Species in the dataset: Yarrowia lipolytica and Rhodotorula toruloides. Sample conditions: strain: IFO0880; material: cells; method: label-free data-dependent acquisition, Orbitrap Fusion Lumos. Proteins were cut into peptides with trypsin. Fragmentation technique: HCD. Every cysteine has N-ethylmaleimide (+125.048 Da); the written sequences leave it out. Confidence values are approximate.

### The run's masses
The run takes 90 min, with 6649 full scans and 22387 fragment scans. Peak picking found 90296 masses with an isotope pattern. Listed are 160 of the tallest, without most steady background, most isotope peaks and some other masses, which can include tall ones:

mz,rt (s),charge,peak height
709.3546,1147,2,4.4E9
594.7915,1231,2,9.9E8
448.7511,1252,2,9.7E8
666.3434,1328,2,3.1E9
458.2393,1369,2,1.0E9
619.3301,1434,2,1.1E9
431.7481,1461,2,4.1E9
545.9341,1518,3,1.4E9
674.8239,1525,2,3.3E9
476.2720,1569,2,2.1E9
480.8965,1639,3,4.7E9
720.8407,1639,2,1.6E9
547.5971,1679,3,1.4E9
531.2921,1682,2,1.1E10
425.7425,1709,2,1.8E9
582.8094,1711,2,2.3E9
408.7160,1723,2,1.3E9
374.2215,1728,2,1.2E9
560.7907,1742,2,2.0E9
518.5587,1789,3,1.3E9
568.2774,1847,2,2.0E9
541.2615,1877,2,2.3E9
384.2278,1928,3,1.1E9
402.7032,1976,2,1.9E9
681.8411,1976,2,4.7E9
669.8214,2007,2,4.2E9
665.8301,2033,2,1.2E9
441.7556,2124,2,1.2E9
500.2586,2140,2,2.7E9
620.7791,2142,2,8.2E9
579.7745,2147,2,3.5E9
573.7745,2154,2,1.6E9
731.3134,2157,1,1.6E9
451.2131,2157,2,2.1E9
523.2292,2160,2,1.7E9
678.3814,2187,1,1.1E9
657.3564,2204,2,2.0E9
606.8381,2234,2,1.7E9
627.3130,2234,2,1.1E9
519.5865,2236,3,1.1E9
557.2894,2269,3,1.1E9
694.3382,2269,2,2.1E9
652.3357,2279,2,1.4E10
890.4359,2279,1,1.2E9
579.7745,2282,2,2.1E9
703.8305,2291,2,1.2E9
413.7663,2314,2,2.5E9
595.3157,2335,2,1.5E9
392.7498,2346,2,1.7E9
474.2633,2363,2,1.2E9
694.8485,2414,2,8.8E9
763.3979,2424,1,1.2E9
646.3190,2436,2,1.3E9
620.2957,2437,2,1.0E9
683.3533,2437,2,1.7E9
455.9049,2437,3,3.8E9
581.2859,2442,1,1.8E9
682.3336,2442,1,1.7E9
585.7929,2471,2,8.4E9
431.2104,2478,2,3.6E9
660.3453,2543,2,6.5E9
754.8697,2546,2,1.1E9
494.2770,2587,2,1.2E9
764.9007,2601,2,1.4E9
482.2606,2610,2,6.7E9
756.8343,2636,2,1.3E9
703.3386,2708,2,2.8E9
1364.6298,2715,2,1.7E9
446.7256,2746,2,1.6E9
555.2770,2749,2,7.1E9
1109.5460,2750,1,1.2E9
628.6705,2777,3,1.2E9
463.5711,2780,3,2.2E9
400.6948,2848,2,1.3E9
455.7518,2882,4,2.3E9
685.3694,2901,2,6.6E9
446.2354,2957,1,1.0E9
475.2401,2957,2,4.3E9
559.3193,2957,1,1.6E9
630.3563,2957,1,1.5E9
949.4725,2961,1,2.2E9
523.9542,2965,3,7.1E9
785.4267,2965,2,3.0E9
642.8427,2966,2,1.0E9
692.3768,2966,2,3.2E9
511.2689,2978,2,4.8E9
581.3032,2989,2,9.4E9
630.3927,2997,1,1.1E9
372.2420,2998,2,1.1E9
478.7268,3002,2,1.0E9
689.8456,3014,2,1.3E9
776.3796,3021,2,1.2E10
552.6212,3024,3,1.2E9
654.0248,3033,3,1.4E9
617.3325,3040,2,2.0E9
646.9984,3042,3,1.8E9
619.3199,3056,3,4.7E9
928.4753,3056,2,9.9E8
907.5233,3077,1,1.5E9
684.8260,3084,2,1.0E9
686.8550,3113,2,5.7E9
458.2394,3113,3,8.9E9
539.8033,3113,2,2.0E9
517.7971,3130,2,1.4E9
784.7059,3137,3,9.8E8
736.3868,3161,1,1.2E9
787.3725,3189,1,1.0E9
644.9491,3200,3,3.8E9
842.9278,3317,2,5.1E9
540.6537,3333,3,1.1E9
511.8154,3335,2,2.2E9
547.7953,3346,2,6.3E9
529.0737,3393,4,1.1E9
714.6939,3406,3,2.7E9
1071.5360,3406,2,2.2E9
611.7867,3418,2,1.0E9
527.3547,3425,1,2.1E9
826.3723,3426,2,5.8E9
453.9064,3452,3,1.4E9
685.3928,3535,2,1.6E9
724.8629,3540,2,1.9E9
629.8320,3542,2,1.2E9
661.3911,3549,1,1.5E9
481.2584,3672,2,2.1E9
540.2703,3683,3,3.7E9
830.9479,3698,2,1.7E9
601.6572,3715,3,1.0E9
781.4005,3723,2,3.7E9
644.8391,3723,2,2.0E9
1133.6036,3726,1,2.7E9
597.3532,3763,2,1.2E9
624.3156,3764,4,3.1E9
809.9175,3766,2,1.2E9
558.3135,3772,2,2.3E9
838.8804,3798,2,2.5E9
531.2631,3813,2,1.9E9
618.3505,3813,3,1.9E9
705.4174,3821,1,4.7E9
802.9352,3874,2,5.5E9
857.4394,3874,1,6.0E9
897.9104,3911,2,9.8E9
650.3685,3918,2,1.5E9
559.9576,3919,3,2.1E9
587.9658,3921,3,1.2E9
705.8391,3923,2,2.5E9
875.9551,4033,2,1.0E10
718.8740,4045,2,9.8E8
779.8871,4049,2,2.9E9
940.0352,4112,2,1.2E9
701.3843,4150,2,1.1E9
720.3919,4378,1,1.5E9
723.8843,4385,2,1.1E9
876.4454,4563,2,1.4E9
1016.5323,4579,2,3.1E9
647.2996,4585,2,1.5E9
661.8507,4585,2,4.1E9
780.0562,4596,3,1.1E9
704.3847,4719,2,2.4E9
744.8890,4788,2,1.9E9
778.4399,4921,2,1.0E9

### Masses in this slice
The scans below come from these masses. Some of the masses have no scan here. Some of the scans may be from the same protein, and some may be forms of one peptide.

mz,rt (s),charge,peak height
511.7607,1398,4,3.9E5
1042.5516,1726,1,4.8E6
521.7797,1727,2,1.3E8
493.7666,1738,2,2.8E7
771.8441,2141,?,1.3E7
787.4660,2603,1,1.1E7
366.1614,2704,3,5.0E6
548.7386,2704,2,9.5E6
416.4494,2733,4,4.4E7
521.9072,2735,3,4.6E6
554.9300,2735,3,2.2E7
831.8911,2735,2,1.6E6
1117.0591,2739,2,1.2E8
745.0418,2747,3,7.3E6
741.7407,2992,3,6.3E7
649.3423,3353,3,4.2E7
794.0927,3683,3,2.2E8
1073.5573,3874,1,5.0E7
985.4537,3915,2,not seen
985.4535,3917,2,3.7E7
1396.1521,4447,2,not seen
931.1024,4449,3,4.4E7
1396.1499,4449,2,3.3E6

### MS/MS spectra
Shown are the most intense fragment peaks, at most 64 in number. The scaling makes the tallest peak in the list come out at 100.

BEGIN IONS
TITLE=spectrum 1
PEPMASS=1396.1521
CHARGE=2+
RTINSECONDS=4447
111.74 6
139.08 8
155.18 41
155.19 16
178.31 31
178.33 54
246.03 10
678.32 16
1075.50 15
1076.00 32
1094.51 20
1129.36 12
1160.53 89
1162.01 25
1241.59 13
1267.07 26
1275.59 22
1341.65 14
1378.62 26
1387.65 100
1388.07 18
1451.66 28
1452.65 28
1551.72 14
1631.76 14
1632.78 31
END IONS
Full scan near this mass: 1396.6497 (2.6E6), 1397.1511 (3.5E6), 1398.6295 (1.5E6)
What each peak is:
- 678.32: y6
- 1160.53: y12
- 1451.66: y15 +GSF
- 1075.50: y21++
- 1094.51: b10
- 1241.59: b11 +F
- 1631.76: b15
- 1387.65: parent-NH3++
- 1076.00: y21++ isotope
- 1452.65: y15 isotope
Suggested sequence: IEQVGDSLDHFVGSFPGPSGSPYEGGR
Probability correct: 60%
Could also be: nothing close

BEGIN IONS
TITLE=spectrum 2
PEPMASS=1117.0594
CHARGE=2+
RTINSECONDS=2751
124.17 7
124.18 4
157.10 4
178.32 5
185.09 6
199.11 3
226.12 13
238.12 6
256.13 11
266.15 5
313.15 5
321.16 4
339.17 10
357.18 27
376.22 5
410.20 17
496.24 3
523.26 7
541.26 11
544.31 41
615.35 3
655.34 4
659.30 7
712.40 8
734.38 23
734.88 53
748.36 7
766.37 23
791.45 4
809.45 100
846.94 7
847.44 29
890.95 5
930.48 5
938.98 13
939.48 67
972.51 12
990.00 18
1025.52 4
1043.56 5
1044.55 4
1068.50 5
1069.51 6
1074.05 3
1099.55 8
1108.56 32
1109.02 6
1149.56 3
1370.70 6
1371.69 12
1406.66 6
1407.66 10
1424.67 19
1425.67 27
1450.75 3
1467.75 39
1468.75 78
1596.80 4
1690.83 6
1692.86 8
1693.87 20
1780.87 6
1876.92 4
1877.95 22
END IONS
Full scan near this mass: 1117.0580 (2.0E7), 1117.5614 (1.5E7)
What each peak is:
- 376.22: y4
- 544.31: y6 +PA
- 615.35: y7 +A
- 712.40: y8 +P
- 809.45: y9 +P
- 972.51: y10 +Y
- 1043.56: y11 +A
- 1370.70: y14 +PTE
- 1467.75: y15 +P
- 734.38: y15++
- 1692.86: y17 +PQ
- 846.94: y17++
- 938.98: y19++ +PS
- 185.09: b2 +SP
- 256.13: b3 +A
- 357.18: b4 +T
- 541.26: b6 +PS
- 766.37: b8 +PQ
- 1424.67: b14
- 791.45: y9-H2O
- 238.12: b3-H2O
- 339.17: b4-H2O
- 523.26: b6-H2O
- 748.36: b8-H2O
- 1406.66: b14-H2O
- 157.10: a2
- 1108.56: parent-NH3++
- 199.11: TP internal
- 226.12: PQ internal
- 266.15: PPA internal
- 313.15: SPQ internal
- 410.20: PSPQ internal
- 496.24: PPTEA internal
- 659.30: PPTEAY internal
- 1407.66: b14-H2O isotope
- 1425.67: b14 isotope
Suggested sequence: SPATPSPQPPTEAYPPAPAGTAK
Probability correct: 99%
Could also be: nothing close

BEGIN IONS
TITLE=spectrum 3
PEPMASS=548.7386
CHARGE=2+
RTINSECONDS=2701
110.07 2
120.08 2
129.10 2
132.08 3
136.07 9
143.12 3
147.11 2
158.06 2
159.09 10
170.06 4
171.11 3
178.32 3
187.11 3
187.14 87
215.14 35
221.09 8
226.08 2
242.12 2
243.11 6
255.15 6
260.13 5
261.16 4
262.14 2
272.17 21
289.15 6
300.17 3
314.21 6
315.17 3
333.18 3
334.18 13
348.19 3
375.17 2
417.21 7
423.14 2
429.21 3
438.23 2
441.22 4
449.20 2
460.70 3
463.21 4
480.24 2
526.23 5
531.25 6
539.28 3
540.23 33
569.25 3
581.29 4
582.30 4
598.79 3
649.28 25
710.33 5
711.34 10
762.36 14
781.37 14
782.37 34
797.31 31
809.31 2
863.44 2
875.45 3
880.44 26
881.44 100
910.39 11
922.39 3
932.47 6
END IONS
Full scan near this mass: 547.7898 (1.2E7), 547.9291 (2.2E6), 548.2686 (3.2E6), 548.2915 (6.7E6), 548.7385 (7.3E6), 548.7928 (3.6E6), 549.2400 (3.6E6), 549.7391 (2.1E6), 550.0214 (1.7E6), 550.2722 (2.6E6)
What each peak is:
- 147.11: y1 +K
- 375.17: y2 +C
- 569.25: y4 +GH
- 797.31: y5 +C
- 910.39: y6 +I
- 300.17: b2 +WI
- 129.10: y1-H2O
- 272.17: a2
- 540.23: parent-NH3++
- 110.07: imm H
- 159.09: imm W
Suggested sequence: WICGHCK
Probability correct: 95%
Could also be: nothing close
Another precursor seems to contribute: TIVAETFADK (2+), giving b2 215.14, y2 262.14, b3 314.21, y3 333.18, y4 480.24, y5 581.29, y6 710.33, y7 781.37, y8 880.44

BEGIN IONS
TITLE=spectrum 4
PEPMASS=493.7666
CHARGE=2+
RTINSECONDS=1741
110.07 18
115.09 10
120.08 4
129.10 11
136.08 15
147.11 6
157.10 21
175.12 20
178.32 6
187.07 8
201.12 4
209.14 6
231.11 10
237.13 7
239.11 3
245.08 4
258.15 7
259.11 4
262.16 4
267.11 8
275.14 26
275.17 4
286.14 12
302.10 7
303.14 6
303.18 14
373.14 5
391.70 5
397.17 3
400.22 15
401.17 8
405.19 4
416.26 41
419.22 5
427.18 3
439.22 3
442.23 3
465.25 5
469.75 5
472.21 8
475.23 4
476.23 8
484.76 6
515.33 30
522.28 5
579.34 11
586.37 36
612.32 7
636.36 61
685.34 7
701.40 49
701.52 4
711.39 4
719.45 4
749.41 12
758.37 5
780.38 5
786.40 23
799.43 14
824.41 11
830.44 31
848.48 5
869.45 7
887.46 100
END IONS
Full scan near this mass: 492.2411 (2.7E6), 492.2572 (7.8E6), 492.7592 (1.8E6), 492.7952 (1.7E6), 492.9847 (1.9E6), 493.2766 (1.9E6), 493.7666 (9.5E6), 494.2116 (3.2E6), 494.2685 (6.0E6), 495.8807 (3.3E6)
What each peak is:
- 175.12: y1 +R
- 303.18: y2 +Q
- 416.26: y3 +I
- 515.33: y4 +V
- 586.37: y5 +A
- 701.40: y6 +D
- 830.44: y7 +E
- 887.46: y8 +G
- 157.10: b2 +VG
- 286.14: b3 +E
- 401.17: b4 +D
- 472.21: b5 +A
- 869.45: y8-H2O
- 129.10: a2
- 258.15: a3
- 187.07: GE internal
- 245.08: ED internal
- 302.10: GED internal
- 373.14: GEDA internal
Suggested sequence: VGEDAVIQR
Probability correct: 99%
Could also be: nothing close

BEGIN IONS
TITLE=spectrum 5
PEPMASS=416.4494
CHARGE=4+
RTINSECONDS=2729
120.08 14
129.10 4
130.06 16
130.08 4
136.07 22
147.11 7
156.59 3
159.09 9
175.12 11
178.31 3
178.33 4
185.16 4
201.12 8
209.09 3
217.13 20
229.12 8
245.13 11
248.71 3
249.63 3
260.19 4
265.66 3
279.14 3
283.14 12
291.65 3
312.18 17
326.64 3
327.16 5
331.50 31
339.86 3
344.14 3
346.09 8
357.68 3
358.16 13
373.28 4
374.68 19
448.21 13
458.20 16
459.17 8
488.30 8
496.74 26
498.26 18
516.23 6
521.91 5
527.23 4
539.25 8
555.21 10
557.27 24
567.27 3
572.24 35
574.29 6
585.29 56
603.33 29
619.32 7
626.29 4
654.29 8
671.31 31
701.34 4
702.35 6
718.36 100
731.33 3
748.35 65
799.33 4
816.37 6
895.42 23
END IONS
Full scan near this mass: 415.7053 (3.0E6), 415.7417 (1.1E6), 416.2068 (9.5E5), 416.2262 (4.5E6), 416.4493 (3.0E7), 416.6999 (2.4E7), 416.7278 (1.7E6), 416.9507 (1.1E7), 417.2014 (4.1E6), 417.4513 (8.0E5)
What each peak is:
- 175.12: y1 +R
- 312.18: y2 +H
- 156.59: y2++
- 498.26: y3 +W
- 249.63: y3++
- 585.29: y4 +S
- 748.35: y5 +Y
- 374.68: y5++
- 895.42: y6 +F
- 448.21: y6++
- 496.74: y7++ +P
- 331.50: y7+++
- 557.27: b5
- 279.14: b5++
- 671.31: b6 +N
- 731.33: y5-NH3
- 539.25: b5-H2O
- 654.29: b6-NH3
- 129.10: a2
- 217.13: PF-CO internal
- 245.13: PF internal
- 458.20: GRED internal
- 120.08: imm F
- 136.07: imm Y
- 159.09: imm W
Suggested sequence: VGREDNPFYSWHR
Probability correct: 99%
Could also be: nothing close
Another precursor seems to contribute: IDDDLLK (2+), giving y1 147.11, b2 229.12, y2 260.19, b3 344.14, y3 373.28, b4 459.17, y4 488.30, y5 603.33, y6 718.36

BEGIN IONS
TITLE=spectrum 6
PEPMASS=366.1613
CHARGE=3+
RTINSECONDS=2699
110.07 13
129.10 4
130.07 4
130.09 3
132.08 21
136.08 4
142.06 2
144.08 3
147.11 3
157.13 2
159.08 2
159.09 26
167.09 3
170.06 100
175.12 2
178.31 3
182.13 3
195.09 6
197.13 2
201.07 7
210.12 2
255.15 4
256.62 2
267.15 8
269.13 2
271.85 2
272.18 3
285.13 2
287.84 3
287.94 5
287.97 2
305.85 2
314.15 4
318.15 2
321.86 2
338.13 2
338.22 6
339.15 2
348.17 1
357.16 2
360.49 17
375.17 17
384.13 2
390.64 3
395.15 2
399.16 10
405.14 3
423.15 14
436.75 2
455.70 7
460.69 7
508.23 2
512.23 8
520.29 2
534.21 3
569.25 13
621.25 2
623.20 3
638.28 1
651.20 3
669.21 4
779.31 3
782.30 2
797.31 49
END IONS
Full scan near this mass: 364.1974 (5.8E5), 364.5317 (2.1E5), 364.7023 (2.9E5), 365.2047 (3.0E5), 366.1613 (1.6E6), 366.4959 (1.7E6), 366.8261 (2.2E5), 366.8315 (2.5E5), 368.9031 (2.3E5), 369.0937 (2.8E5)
The same neutral mass as scan 3, in a different charge state and at about the same time. Recurring here: scan 3's y1, y2, y4 and y5.
What each peak is:
- 147.11: y1 +K
- 375.17: y2 +C
- 512.23: y3 +H
- 256.62: y3++
- 569.25: y4 +G
- 285.13: y4++
- 797.31: y5 +C
- 399.16: y5++
- 455.70: y6++ +I
- 129.10: y1-H2O
- 130.09: y1-NH3
- 357.16: y2-H2O
- 390.64: y5-NH3++
- 272.18: a2
- 360.49: parent-NH3+++
- 423.15: CGH internal
- 651.20: CGHC internal
- 110.07: imm H
- 159.09: imm W
Suggested sequence: WICGHCK
Probability correct: 99%
Could also be: nothing close

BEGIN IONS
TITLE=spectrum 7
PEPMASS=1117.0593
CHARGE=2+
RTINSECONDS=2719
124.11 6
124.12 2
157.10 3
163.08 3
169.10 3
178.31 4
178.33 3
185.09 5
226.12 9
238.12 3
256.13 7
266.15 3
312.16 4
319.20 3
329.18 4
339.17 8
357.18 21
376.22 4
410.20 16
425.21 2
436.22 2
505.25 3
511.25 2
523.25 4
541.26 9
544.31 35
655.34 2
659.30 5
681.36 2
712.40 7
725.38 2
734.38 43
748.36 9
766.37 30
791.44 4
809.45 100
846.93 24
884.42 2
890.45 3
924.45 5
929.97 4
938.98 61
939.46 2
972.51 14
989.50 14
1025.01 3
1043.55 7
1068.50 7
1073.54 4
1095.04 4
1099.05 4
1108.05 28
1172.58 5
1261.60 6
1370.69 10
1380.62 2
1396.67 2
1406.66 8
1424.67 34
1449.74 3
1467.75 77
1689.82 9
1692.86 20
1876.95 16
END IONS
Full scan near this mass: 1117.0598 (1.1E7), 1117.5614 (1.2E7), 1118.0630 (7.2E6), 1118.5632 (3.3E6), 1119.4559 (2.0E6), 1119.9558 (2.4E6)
Same precursor as scan 2. Recurring here: that scan's y10, y11, y14, y15, y15++, y17, y17++ and y19++.
What each peak is:
- 319.20: y3 +TAK
- 376.22: y4 +G
- 544.31: y6 +PA
- 712.40: y8 +PA
- 809.45: y9 +P
- 972.51: y10 +Y
- 1043.55: y11 +A
- 1172.58: y12 +E
- 1370.69: y14 +PT
- 1467.75: y15 +P
- 734.38: y15++
- 1692.86: y17 +PQ
- 846.93: y17++
- 890.45: y18++ +S
- 1876.95: y19 +P
- 938.98: y19++
- 989.50: y20++ +T
- 1025.01: y21++ +A
- 1073.54: y22++ +P
- 185.09: b2 +SP
- 256.13: b3 +A
- 357.18: b4 +T
- 541.26: b6 +PS
- 766.37: b8 +PQ
- 1261.60: b13
- 1424.67: b14 +Y
- 1689.82: b17 +PPA
- 791.44: y9-H2O
- 1449.74: y15-H2O
- 725.38: y15-H2O++
- 929.97: y19-H2O++
- 238.12: b3-H2O
- 339.17: b4-H2O
- 436.22: b5-H2O
- 523.25: b6-H2O
- 748.36: b8-H2O
- 1406.66: b14-H2O
- 157.10: a2
- 329.18: a4
- 1396.67: a14
- 1108.05: parent-H2O++
- 169.10: PA internal
- 226.12: PQ internal
- 266.15: PPA internal
- 410.20: PSPQ internal
- 659.30: PPTEAY internal
Suggested sequence: SPATPSPQPPTEAYPPAPAGTAK
Probability correct: 99%
Could also be: nothing close

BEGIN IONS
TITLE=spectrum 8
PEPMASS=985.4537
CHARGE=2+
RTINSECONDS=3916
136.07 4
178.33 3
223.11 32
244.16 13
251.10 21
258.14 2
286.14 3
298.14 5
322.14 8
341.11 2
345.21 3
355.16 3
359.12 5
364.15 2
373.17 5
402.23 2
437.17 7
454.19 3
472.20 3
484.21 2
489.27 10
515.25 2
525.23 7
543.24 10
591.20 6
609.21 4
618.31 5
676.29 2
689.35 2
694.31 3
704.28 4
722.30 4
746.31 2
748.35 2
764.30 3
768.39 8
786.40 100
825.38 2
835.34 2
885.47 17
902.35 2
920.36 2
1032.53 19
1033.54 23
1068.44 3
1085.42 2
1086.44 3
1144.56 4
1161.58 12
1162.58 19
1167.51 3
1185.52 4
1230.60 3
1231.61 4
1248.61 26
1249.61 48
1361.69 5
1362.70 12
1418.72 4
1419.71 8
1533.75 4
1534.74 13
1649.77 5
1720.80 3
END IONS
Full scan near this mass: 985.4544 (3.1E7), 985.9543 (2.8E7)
What each peak is:
- 244.16: y2 +PK
- 345.21: y3 +T
- 402.23: y4 +G
- 489.27: y5 +S
- 618.31: y6 +E
- 689.35: y7 +A
- 786.40: y8 +P
- 885.47: y9 +V
- 1032.53: y10 +F
- 1161.58: y11 +E
- 1248.61: y12 +S
- 1361.69: y13 +L
- 1418.72: y14 +G
- 1533.75: y15 +D
- 251.10: b2 +SY
- 322.14: b3 +A
- 437.17: b4 +D
- 609.21: b6 +DG
- 722.30: b7 +L
- 768.39: y8-H2O
- 1144.56: y11-NH3
- 1230.60: y12-H2O
- 591.20: b6-H2O
- 704.28: b7-H2O
- 920.36: b9-H2O
- 223.11: a2
- 694.31: a7
- 258.14: GLS internal
- 286.14: DGL internal
- 298.14: PAE internal
- 359.12: ADDG internal
- 364.15: SEF internal
- 373.17: DGLS internal
- 543.24: PAESGT internal
- 136.07: imm Y
- 1033.54: y10 isotope
- 1231.61: y12-H2O isotope
Suggested sequence: SYADDGLSEFVPAESGTPK
Probability correct: 99%
Could also be: nothing close

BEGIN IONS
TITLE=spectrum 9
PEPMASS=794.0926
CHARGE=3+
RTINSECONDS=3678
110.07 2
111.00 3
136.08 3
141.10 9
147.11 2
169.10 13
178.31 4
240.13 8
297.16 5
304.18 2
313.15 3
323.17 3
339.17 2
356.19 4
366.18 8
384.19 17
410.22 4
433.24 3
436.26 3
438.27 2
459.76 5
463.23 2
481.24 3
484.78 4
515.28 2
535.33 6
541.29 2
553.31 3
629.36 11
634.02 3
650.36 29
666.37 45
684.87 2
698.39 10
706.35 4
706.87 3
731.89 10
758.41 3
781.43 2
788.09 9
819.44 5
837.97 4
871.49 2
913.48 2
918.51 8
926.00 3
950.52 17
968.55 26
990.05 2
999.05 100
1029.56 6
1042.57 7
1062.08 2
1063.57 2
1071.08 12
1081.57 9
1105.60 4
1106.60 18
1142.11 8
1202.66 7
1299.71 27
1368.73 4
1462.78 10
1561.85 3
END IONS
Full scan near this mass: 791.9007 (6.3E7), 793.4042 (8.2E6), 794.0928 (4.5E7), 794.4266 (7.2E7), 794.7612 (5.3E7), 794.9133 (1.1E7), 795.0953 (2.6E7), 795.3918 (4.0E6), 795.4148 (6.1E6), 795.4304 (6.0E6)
What each peak is:
- 147.11: y1 +K
- 433.24: y4 +TGQ
- 629.36: y6 +PV
- 758.41: y7 +E
- 871.49: y8 +L
- 968.55: y9 +P
- 484.78: y9++
- 1105.60: y10 +H
- 553.31: y10++
- 1202.66: y11 +P
- 1299.71: y12 +P
- 650.36: y12++
- 1462.78: y13 +Y
- 731.89: y13++
- 1561.85: y14 +V
- 781.43: y14++
- 837.97: y15++ +L
- 950.52: y17++ +PQ
- 999.05: y18++ +P
- 1042.57: y19++ +S
- 1071.08: y20++ +G
- 1106.60: y21++ +A
- 1142.11: y22++ +A
- 169.10: b2 +PA
- 240.13: b3 +A
- 297.16: b4 +G
- 384.19: b5 +S
- 481.24: b6 +P
- 706.35: b8 +PQ
- 819.44: b9 +L
- 918.51: b10 +V
- 1081.57: b11 +Y
- 706.87: b14++ +PPH
- 515.28: y5-NH3
- 990.05: y18-H2O++
- 1062.08: y20-H2O++
- 366.18: b5-H2O
- 463.23: b6-H2O
- 1063.57: b11-H2O
- 141.10: a2
- 356.19: a5
- 788.09: parent-H2O+++
- 313.15: AGSP internal
- 323.17: PPQ internal
- 339.17: GSPP internal
- 436.26: PPQL internal
- 438.27: PQLV internal
- 535.33: PPQLV internal
- 698.39: PPQLVY internal
- 110.07: imm H
- 136.08: imm Y
Suggested sequence: PAAGSPPQLVYPPHPLEPVTGQK
Probability correct: 99%
Could also be: nothing close

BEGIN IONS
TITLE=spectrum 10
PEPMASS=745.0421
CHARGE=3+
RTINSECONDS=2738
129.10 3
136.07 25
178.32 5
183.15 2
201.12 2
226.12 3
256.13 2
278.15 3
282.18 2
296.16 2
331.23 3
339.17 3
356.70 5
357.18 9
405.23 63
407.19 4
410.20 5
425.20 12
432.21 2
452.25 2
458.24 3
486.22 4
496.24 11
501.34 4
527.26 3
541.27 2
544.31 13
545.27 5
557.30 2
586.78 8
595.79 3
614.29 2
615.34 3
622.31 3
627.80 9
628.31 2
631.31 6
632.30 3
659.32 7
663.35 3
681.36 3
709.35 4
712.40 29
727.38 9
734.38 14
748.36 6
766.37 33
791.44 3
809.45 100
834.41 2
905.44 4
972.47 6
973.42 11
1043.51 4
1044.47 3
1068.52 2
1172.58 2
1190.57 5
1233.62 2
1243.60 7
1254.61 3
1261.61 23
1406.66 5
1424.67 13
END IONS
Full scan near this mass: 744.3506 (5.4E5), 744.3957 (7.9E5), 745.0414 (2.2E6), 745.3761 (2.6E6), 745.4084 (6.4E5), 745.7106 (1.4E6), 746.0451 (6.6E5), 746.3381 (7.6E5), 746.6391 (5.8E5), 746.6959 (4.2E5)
Same neutral mass as scan 2, at another charge and at about the same time. Recurring here: that scan's b4, b8, b14, y6, y7, y8, y9 and y15++.
What each peak is:
- 544.31: y6
- 615.34: y7 +A
- 712.40: y8 +P
- 356.70: y8++
- 809.45: y9 +P
- 405.23: y9++
- 734.38: y15++
- 256.13: b3 +SPA
- 357.18: b4 +T
- 766.37: b8
- 1190.57: b12
- 1261.61: b13 +A
- 1424.67: b14 +Y
- 129.10: y1-H2O
- 201.12: y2-NH3
- 791.44: y9-H2O
- 628.31: y13-H2O++
- 339.17: b4-H2O
- 748.36: b8-H2O
- 1043.51: b11-H2O
- 1243.60: b13-H2O
- 1406.66: b14-H2O
- 226.12: PQ internal
- 278.15: PPT-H2O internal
- 296.16: PPT internal
- 410.20: PSPQ internal
- 425.20: PPTE internal
- 496.24: PPTEA internal
- 136.07: imm Y
Suggested sequence: SPATPSPQPPTEAYPPAPAGTAK
Probability correct: 99%
Could also be: nothing close

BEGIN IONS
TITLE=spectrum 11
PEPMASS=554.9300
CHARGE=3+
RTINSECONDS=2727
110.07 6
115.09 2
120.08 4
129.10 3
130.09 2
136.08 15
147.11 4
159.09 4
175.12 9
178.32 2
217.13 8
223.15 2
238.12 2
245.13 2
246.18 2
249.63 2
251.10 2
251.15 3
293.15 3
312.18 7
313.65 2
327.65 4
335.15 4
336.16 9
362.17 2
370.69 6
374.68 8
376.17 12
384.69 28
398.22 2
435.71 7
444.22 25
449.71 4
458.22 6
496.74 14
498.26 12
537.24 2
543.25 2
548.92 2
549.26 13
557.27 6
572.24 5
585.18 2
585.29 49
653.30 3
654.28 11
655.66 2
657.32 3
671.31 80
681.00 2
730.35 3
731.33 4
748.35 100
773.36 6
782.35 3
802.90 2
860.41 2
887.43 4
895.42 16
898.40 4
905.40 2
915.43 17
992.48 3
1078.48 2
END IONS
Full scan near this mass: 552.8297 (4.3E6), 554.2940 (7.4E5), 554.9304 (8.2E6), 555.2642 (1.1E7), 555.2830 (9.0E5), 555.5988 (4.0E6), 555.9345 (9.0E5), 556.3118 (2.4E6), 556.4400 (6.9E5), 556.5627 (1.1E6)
Same neutral mass as scan 5, in a different charge state and at about the same time. Recurring here: scan 5's y2, y3, y3++, y4, y5, y5++, y6 and y7++.
What each peak is:
- 175.12: y1 +R
- 312.18: y2 +H
- 498.26: y3 +W
- 249.63: y3++
- 585.29: y4 +S
- 293.15: y4++
- 748.35: y5 +Y
- 374.68: y5++
- 895.42: y6 +F
- 992.48: y7 +P
- 496.74: y7++
- 782.35: y12++
- 557.27: b5
- 671.31: b6 +N
- 336.16: b6++
- 384.69: b7++ +P
- 915.43: b8 +F
- 458.22: b8++
- 731.33: y5-NH3
- 773.36: y12-H2O++
- 653.30: b6-H2O
- 654.28: b6-NH3
- 327.65: b6-NH3++
- 376.17: b7-NH3++
- 898.40: b8-NH3
- 449.71: b8-NH3++
- 129.10: a2
- 887.43: a8
- 548.92: parent-H2O+++
- 549.26: parent-NH3+++
- 217.13: PF-CO internal
- 245.13: PF internal
- 251.10: YS internal
- 110.07: imm H
- 120.08: imm F
- 136.08: imm Y
- 159.09: imm W
Suggested sequence: VGREDNPFYSWHR
Probability correct: 99%
Could also be: nothing close

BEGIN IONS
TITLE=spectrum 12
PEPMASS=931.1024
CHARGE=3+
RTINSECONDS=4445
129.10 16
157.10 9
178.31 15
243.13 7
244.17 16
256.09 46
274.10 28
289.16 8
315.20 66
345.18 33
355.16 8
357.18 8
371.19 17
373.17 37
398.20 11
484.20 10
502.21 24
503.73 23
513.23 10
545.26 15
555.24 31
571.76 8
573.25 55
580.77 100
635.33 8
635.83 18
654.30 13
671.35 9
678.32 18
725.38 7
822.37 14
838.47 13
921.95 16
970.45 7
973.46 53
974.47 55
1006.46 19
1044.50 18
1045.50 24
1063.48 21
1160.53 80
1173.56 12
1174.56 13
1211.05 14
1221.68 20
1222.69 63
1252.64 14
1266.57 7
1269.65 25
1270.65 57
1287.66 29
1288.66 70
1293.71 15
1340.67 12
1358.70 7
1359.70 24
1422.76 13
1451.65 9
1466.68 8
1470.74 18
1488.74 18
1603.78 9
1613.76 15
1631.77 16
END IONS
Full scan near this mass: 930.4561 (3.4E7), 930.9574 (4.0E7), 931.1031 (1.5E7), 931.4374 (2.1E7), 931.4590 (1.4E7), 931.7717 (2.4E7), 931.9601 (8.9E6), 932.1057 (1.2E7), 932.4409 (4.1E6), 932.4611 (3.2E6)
What each peak is:
- 289.16: y3 +GGR
- 678.32: y6 +PYE
- 822.37: y8 +GS
- 1006.46: y10 +PS
- 503.73: y10++
- 1063.48: y11 +G
- 1160.53: y12 +P
- 580.77: y12++
- 654.30: y13++ +F
- 1451.65: y15 +GS
- 1211.05: y24++
- 243.13: b2 +IE
- 371.19: b3 +Q
- 1631.77: b15
- 571.76: y12-H2O++
- 1266.57: y25-NH3++
- 1466.68: b14-H2O
- 1613.76: b15-H2O
- 1603.78: a15
- 357.18: EQV internal
- 373.17: GDSL internal
Suggested sequence: IEQVGDSLDHFVGSFPGPSGSPYEGGR
Probability correct: 90%
Could also be: nothing close

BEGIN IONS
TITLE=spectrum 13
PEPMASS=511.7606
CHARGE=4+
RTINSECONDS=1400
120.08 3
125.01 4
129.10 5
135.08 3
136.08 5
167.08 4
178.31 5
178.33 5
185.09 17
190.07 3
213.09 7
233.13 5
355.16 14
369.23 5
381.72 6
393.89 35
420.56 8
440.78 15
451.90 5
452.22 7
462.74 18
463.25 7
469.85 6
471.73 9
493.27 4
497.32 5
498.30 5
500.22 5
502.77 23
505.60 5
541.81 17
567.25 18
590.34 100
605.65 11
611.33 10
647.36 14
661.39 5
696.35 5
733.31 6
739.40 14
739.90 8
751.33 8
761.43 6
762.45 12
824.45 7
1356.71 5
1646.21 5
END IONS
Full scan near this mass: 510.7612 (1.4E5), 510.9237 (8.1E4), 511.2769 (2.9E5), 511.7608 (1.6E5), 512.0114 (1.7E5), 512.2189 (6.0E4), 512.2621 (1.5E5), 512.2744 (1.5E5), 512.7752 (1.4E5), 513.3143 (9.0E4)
What each peak is:
- 440.78: y7++
- 498.30: y8++ +D
- 541.81: y9++ +S
- 590.34: y10++ +P
- 393.89: y10+++
- 647.36: y11++ +N
- 739.40: y13++ +PS
- 493.27: y13+++
- 611.33: y17+++
- 213.09: b2 +DP
- 452.22: b5 +PAA
- 567.25: b6 +D
- 751.33: b8 +PS
- 733.31: b8-H2O
- 185.09: a2
- 355.16: PAAD internal
Suggested sequence: DPPAADPSNPSDQPVRKPR
Probability correct: 90%
Could also be: nothing close

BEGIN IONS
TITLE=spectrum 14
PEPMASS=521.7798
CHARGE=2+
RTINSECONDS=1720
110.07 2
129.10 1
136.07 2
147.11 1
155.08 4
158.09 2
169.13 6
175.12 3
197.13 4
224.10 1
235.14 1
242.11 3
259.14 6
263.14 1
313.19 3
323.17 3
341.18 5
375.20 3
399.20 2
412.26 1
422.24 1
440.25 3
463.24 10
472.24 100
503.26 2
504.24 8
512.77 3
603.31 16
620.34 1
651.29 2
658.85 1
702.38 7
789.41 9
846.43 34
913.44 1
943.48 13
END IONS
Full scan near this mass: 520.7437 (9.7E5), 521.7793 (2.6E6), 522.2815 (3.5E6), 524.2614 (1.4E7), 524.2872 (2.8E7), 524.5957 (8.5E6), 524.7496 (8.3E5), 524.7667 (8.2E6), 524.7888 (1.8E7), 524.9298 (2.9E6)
What each peak is:
- 175.12: y1 +R
- 375.20: y3 +AE
- 504.24: y4 +E
- 603.31: y5 +V
- 702.38: y6 +V
- 789.41: y7 +S
- 846.43: y8 +G
- 943.48: y9 +P
- 472.24: y9++
- 197.13: b2 +VP
- 341.18: b4 +GS
- 440.25: b5 +V
- 158.09: y1-NH3
- 463.24: y9-H2O++
- 323.17: b4-H2O
- 422.24: b5-H2O
- 169.13: a2
- 313.19: a4
- 412.26: a5
- 512.77: parent-H2O++
- 155.08: PG internal
- 224.10: PGS-H2O internal
- 242.11: PGS internal
Suggested sequence: VPGSVVEAER
Probability correct: 99%
Could also be: nothing close

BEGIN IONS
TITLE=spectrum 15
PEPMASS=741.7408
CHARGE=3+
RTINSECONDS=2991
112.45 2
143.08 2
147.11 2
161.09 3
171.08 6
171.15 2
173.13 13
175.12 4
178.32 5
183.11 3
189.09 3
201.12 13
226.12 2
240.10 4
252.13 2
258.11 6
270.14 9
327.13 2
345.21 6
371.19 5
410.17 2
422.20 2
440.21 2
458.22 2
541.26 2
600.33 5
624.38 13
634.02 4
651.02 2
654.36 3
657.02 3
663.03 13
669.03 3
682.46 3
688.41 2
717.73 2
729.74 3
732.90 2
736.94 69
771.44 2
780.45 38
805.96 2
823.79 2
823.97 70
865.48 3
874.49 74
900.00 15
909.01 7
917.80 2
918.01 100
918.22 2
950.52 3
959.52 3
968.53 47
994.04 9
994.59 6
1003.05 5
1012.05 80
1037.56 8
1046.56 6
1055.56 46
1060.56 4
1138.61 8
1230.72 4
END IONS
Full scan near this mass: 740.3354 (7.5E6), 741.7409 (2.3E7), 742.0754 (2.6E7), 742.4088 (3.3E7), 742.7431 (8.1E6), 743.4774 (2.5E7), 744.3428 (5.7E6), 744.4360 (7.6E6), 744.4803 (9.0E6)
What each peak is:
- 175.12: y1 +R
- 682.46: y6
- 624.38: y11++
- 688.41: y12++ +Q
- 736.94: y13++ +P
- 780.45: y14++ +S
- 823.97: y15++ +S
- 874.49: y16++ +T
- 918.01: y17++ +S
- 968.53: y18++ +T
- 1012.05: y19++ +S
- 1055.56: y20++ +S
- 201.12: b2 +LS
- 1230.72: y11-NH3
- 865.48: y16-H2O++
- 909.01: y17-H2O++
- 959.52: y18-H2O++
- 1003.05: y19-H2O++
- 1046.56: y20-H2O++
- 183.11: b2-H2O
- 270.14: b3-H2O
- 371.19: b4-H2O
- 458.22: b5-H2O
- 173.13: a2
- 161.09: ST-CO internal
- 171.08: ST-H2O internal
- 189.09: ST internal
- 226.12: PQ internal
Suggested sequence: LSSTSTSSPQPRPSQPALLLR
Probability correct: 99%
Could also be: nothing close

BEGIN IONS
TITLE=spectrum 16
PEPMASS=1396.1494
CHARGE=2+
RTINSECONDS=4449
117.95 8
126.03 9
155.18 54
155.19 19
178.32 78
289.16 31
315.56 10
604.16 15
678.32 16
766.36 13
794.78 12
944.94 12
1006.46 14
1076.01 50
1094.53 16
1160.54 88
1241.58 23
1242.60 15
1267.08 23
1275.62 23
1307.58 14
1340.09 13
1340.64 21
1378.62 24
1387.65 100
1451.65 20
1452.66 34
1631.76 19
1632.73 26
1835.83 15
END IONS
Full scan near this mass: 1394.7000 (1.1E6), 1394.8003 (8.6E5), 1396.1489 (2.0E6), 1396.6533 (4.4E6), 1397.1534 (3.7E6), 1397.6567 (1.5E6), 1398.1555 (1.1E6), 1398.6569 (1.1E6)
Same neutral mass as scan 12, at another charge and at about the same time. Shared peaks include that scan's b15, y3, y6, y10, y12 and y15.
What each peak is:
- 289.16: y3 +GGR
- 678.32: y6 +PYE
- 1006.46: y10
- 1160.54: y12 +PG
- 1307.58: y13 +F
- 1451.65: y15 +GS
- 1094.53: b10
- 1241.58: b11 +F
- 1340.64: b12 +V
- 1631.76: b15 +GSF
- 1387.65: parent-NH3++
- 1452.66: y15 isotope
Suggested sequence: IEQVGDSLDHFVGSFPGPSGSPYEGGR
Probability correct: 90%
Could also be: nothing close

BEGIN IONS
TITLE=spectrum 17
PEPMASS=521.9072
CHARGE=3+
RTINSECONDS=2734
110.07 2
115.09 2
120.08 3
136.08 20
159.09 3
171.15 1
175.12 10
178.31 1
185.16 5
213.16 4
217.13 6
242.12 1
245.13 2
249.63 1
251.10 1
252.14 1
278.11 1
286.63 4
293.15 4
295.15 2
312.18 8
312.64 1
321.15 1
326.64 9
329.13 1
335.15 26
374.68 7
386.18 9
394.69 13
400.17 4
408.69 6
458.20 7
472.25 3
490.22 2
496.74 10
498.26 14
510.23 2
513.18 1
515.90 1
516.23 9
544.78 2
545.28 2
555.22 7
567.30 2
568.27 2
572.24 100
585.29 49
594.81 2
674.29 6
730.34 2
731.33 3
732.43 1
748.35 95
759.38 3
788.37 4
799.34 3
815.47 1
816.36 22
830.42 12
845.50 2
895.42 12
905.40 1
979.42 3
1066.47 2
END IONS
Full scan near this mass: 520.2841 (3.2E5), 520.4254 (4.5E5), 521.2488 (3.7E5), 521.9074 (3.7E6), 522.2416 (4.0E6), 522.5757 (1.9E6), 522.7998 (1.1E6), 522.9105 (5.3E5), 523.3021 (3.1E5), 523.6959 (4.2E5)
Compared with scan 11, the neutral mass is about 99.07 Da lighter. The two peak together, so the shorter may have broken off the longer in the ion source. The peaks in common include that scan's y3, y3++, y4, y4++, y5, y5++, y6 and y7++. Shifted by that mass, divided by the ion's charge: that scan's b5 to 458.20 (b4 here), b6 to 572.24 (b5 here), b6++ to 286.63 (b5++ here), b7++ to 335.15 (b6++ here), b8 to 816.36 (b7 here).
What each peak is:
- 175.12: y1 +R
- 312.18: y2 +H
- 498.26: y3 +W
- 249.63: y3++
- 585.29: y4 +S
- 293.15: y4++
- 748.35: y5 +Y
- 374.68: y5++
- 895.42: y6 +F
- 496.74: y7++ +P
- 458.20: b4
- 572.24: b5 +N
- 286.63: b5++
- 335.15: b6++ +P
- 816.36: b7 +F
- 408.69: b7++
- 490.22: b8++ +Y
- 1066.47: b9 +S
- 295.15: y2-NH3
- 568.27: y4-NH3
- 730.34: y5-H2O
- 731.33: y5-NH3
- 555.22: b5-NH3
- 278.11: b5-NH3++
- 326.64: b6-NH3++
- 799.34: b7-NH3
- 400.17: b7-NH3++
- 788.37: a7
- 515.90: parent-H2O+++
- 516.23: parent-NH3+++
- 217.13: PF-CO internal
- 245.13: PF internal
- 251.10: YS internal
- 110.07: imm H
- 120.08: imm F
- 136.08: imm Y
- 159.09: imm W
Suggested sequence: GREDNPFYSWHR
Probability correct: 99%
Could also be: nothing close

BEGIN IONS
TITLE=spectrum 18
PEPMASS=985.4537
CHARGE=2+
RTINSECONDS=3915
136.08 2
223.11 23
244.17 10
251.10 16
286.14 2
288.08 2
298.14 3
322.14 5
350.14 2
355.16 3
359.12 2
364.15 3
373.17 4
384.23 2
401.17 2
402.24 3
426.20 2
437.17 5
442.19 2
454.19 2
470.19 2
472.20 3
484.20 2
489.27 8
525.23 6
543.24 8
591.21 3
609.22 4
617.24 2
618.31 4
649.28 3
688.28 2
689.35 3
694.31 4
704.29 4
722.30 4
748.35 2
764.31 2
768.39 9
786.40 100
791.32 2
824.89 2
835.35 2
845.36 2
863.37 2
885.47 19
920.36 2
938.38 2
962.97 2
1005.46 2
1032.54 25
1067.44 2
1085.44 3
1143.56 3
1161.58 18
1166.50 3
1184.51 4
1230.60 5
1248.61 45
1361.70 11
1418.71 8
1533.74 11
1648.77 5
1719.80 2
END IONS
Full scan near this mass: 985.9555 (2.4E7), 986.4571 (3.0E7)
Same precursor as scan 8 and at about the same time. Recurring here: scan 8's y8, y9, y10, y11, y12, y13, y14 and y15.
What each peak is:
- 244.17: y2 +PK
- 402.24: y4 +GT
- 489.27: y5 +S
- 618.31: y6 +E
- 689.35: y7 +A
- 786.40: y8 +P
- 885.47: y9 +V
- 1032.54: y10 +F
- 1161.58: y11 +E
- 1248.61: y12 +S
- 1361.70: y13 +L
- 1418.71: y14 +G
- 1533.74: y15 +D
- 1648.77: y16 +D
- 824.89: y16++
- 1719.80: y17 +A
- 251.10: b2 +SY
- 322.14: b3 +A
- 437.17: b4 +D
- 609.22: b6 +DG
- 722.30: b7 +L
- 938.38: b9 +SE
- 1085.44: b10 +F
- 1184.51: b11 +V
- 384.23: y4-H2O
- 768.39: y8-H2O
- 1143.56: y11-H2O
- 1230.60: y12-H2O
- 591.21: b6-H2O
- 704.29: b7-H2O
- 791.32: b8-H2O
- 920.36: b9-H2O
- 1067.44: b10-H2O
- 1166.50: b11-H2O
- 223.11: a2
- 694.31: a7
- 286.14: DGL internal
- 288.08: DDG internal
- 298.14: PAE internal
- 350.14: YAD internal
- 359.12: ADDG internal
- 364.15: SEF internal
- 373.17: DGLS internal
- 401.17: DDGL internal
- 442.19: PAESG internal
- 543.24: PAESGT internal
- 136.08: imm Y
Suggested sequence: SYADDGLSEFVPAESGTPK
Probability correct: 99%
Could also be: nothing close

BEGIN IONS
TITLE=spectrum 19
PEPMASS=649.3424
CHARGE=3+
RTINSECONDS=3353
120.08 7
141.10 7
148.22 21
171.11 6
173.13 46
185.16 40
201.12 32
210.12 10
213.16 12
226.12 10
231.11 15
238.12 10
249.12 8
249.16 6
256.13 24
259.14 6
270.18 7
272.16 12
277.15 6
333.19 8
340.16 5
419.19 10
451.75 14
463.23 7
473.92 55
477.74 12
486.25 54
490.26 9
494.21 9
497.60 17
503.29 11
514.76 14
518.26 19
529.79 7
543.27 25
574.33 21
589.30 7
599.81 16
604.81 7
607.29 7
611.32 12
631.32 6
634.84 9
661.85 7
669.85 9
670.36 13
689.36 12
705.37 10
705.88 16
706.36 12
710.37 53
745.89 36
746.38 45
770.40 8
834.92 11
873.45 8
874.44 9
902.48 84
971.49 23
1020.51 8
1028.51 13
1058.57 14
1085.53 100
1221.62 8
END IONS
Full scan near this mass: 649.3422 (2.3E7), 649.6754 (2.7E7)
What each peak is: no assignments
Suggested sequence: unknown

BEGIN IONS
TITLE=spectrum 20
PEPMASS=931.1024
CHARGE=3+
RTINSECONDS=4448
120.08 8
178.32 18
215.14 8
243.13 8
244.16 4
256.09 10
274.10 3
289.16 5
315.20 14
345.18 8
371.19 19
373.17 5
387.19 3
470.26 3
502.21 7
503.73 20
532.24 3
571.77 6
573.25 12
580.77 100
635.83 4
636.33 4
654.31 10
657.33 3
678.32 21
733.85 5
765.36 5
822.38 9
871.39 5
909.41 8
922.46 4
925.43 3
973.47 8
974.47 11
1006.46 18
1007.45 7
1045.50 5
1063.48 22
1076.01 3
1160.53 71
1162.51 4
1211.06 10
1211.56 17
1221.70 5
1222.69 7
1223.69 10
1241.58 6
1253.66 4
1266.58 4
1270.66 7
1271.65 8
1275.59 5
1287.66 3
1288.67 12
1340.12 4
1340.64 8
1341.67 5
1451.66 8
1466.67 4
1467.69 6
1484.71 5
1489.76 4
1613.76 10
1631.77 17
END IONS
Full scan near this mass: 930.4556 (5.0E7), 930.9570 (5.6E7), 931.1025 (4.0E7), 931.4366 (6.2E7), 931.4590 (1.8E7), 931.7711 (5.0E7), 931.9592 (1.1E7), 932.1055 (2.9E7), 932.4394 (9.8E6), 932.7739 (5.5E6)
The same precursor as scan 12 and at about the same time. Shared peaks include that scan's y10, y10++, y11, y12, y12++, y13++, y15 and y24++.
What each peak is:
- 289.16: y3 +GGR
- 678.32: y6 +PYE
- 765.36: y7 +S
- 822.38: y8 +G
- 909.41: y9 +S
- 1006.46: y10 +P
- 503.73: y10++
- 1063.48: y11 +G
- 532.24: y11++
- 1160.53: y12 +P
- 580.77: y12++
- 654.31: y13++ +F
- 1451.66: y15 +GS
- 1211.06: y24++
- 243.13: b2 +IE
- 371.19: b3 +Q
- 470.26: b4 +V
- 1241.58: b11
- 1340.64: b12 +V
- 1484.71: b14 +GS
- 1631.77: b15 +F
- 571.77: y12-H2O++
- 1266.58: y25-NH3++
- 1467.69: b14-NH3
- 733.85: b14-H2O++
- 1613.76: b15-H2O
- 215.14: a2
- 925.43: parent-NH3+++
- 373.17: GDSL internal
- 120.08: imm F
- 1211.56: y24++ isotope
Suggested sequence: IEQVGDSLDHFVGSFPGPSGSPYEGGR
Probability correct: 99%
Could also be: nothing close

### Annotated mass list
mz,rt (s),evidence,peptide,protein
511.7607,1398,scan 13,DPPAADPSNPSDQPVRKPR,"BY PROTMAP: gi|472581643|gb|EMS19371.1| zinc finger, PHD-type protein [Rhodosporidium toruloides NP11] (A0A0K3CKU7)"
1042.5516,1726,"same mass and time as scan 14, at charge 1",VPGSVVEAER,"BY PROTMAP: gi|472581643|gb|EMS19371.1| zinc finger, PHD-type protein [Rhodosporidium toruloides NP11] (A0A0K3CKU7)"
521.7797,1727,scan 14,VPGSVVEAER,"BY PROTMAP: gi|472581643|gb|EMS19371.1| zinc finger, PHD-type protein [Rhodosporidium toruloides NP11] (A0A0K3CKU7)"
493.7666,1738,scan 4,VGEDAVIQR,Ubiquitin-conjugating enzyme/RWD-like protein (A0A2T0A1A1)
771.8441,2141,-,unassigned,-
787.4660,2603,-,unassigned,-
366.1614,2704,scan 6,WICGHCK,"BY PROTMAP: gi|472581643|gb|EMS19371.1| zinc finger, PHD-type protein [Rhodosporidium toruloides NP11] (A0A0K3CKU7)"
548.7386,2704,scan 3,WICGHCK,"BY PROTMAP: gi|472581643|gb|EMS19371.1| zinc finger, PHD-type protein [Rhodosporidium toruloides NP11] (A0A0K3CKU7)"
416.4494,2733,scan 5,VGREDNPFYSWHR,"BY PROTMAP: gi|472581643|gb|EMS19371.1| zinc finger, PHD-type protein [Rhodosporidium toruloides NP11] (A0A0K3CKU7)"
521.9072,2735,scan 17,GREDNPFYSWHR,"BY PROTMAP: gi|472581643|gb|EMS19371.1| zinc finger, PHD-type protein [Rhodosporidium toruloides NP11] (A0A0K3CKU7)"
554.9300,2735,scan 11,VGREDNPFYSWHR,"BY PROTMAP: gi|472581643|gb|EMS19371.1| zinc finger, PHD-type protein [Rhodosporidium toruloides NP11] (A0A0K3CKU7)"
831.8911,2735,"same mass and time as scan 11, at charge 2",VGREDNPFYSWHR,"BY PROTMAP: gi|472581643|gb|EMS19371.1| zinc finger, PHD-type protein [Rhodosporidium toruloides NP11] (A0A0K3CKU7)"
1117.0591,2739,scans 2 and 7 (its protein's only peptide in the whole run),SPATPSPQPPTEAYPPAPAGTAK,BY PROTMAP: gi|472588017|gb|EMS25513.1| PH domain containing protein [Rhodosporidium toruloides NP11] gi|647401479|emb|CDR47744.1| RHTO0S15e01442g1_1 [Rhodosporidium toruloides] (A0A0K3CH19) (rests on one peptide)
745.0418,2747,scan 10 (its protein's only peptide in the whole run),SPATPSPQPPTEAYPPAPAGTAK,BY PROTMAP: gi|472588017|gb|EMS25513.1| PH domain containing protein [Rhodosporidium toruloides NP11] gi|647401479|emb|CDR47744.1| RHTO0S15e01442g1_1 [Rhodosporidium toruloides] (A0A0K3CH19) (rests on one peptide)
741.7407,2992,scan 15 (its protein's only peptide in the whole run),LSSTSTSSPQPRPSQPALLLR,Mmc1 C-terminal domain-containing protein (A0A0K3CCG0) (rests on one peptide)
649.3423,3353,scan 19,unassigned,-
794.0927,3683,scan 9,PAAGSPPQLVYPPHPLEPVTGQK,"BY PROTMAP: gi|472581643|gb|EMS19371.1| zinc finger, PHD-type protein [Rhodosporidium toruloides NP11] (A0A0K3CKU7)"
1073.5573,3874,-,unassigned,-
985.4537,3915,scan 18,SYADDGLSEFVPAESGTPK,"BY PROTMAP: gi|472581643|gb|EMS19371.1| zinc finger, PHD-type protein [Rhodosporidium toruloides NP11] (A0A0K3CKU7)"
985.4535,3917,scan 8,SYADDGLSEFVPAESGTPK,"BY PROTMAP: gi|472581643|gb|EMS19371.1| zinc finger, PHD-type protein [Rhodosporidium toruloides NP11] (A0A0K3CKU7)"
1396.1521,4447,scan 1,IEQVGDSLDHFVGSFPGPSGSPYEGGR (uncertain),"Ubiquitin-conjugating enzyme/RWD-like protein (A0A2T0A1A1), if the peptide is right"
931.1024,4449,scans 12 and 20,IEQVGDSLDHFVGSFPGPSGSPYEGGR,Ubiquitin-conjugating enzyme/RWD-like protein (A0A2T0A1A1)
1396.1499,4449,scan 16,IEQVGDSLDHFVGSFPGPSGSPYEGGR,Ubiquitin-conjugating enzyme/RWD-like protein (A0A2T0A1A1)

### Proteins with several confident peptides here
- Scans 3, 5, 6, 8, 9, 11, 13, 14, 17 and 18: 7 peptides of BY PROTMAP: gi|472581643|gb|EMS19371.1| zinc finger, PHD-type protein [Rhodosporidium toruloides NP11] (FGENESH: predicted gene_9.509, A0A0K3CKU7). These scans cover residues 93-115, 357-375, 601-619, 809-815 and 827-849 of its 971 residues.
- Scans 4, 12, 16 and 20: 2 peptides of Ubiquitin-conjugating enzyme/RWD-like protein (AAT19DRAFT_9901, A0A2T0A1A1). These scans cover residues 26-52 and 242-250 of its 253 residues. Scan 1 may belong here too.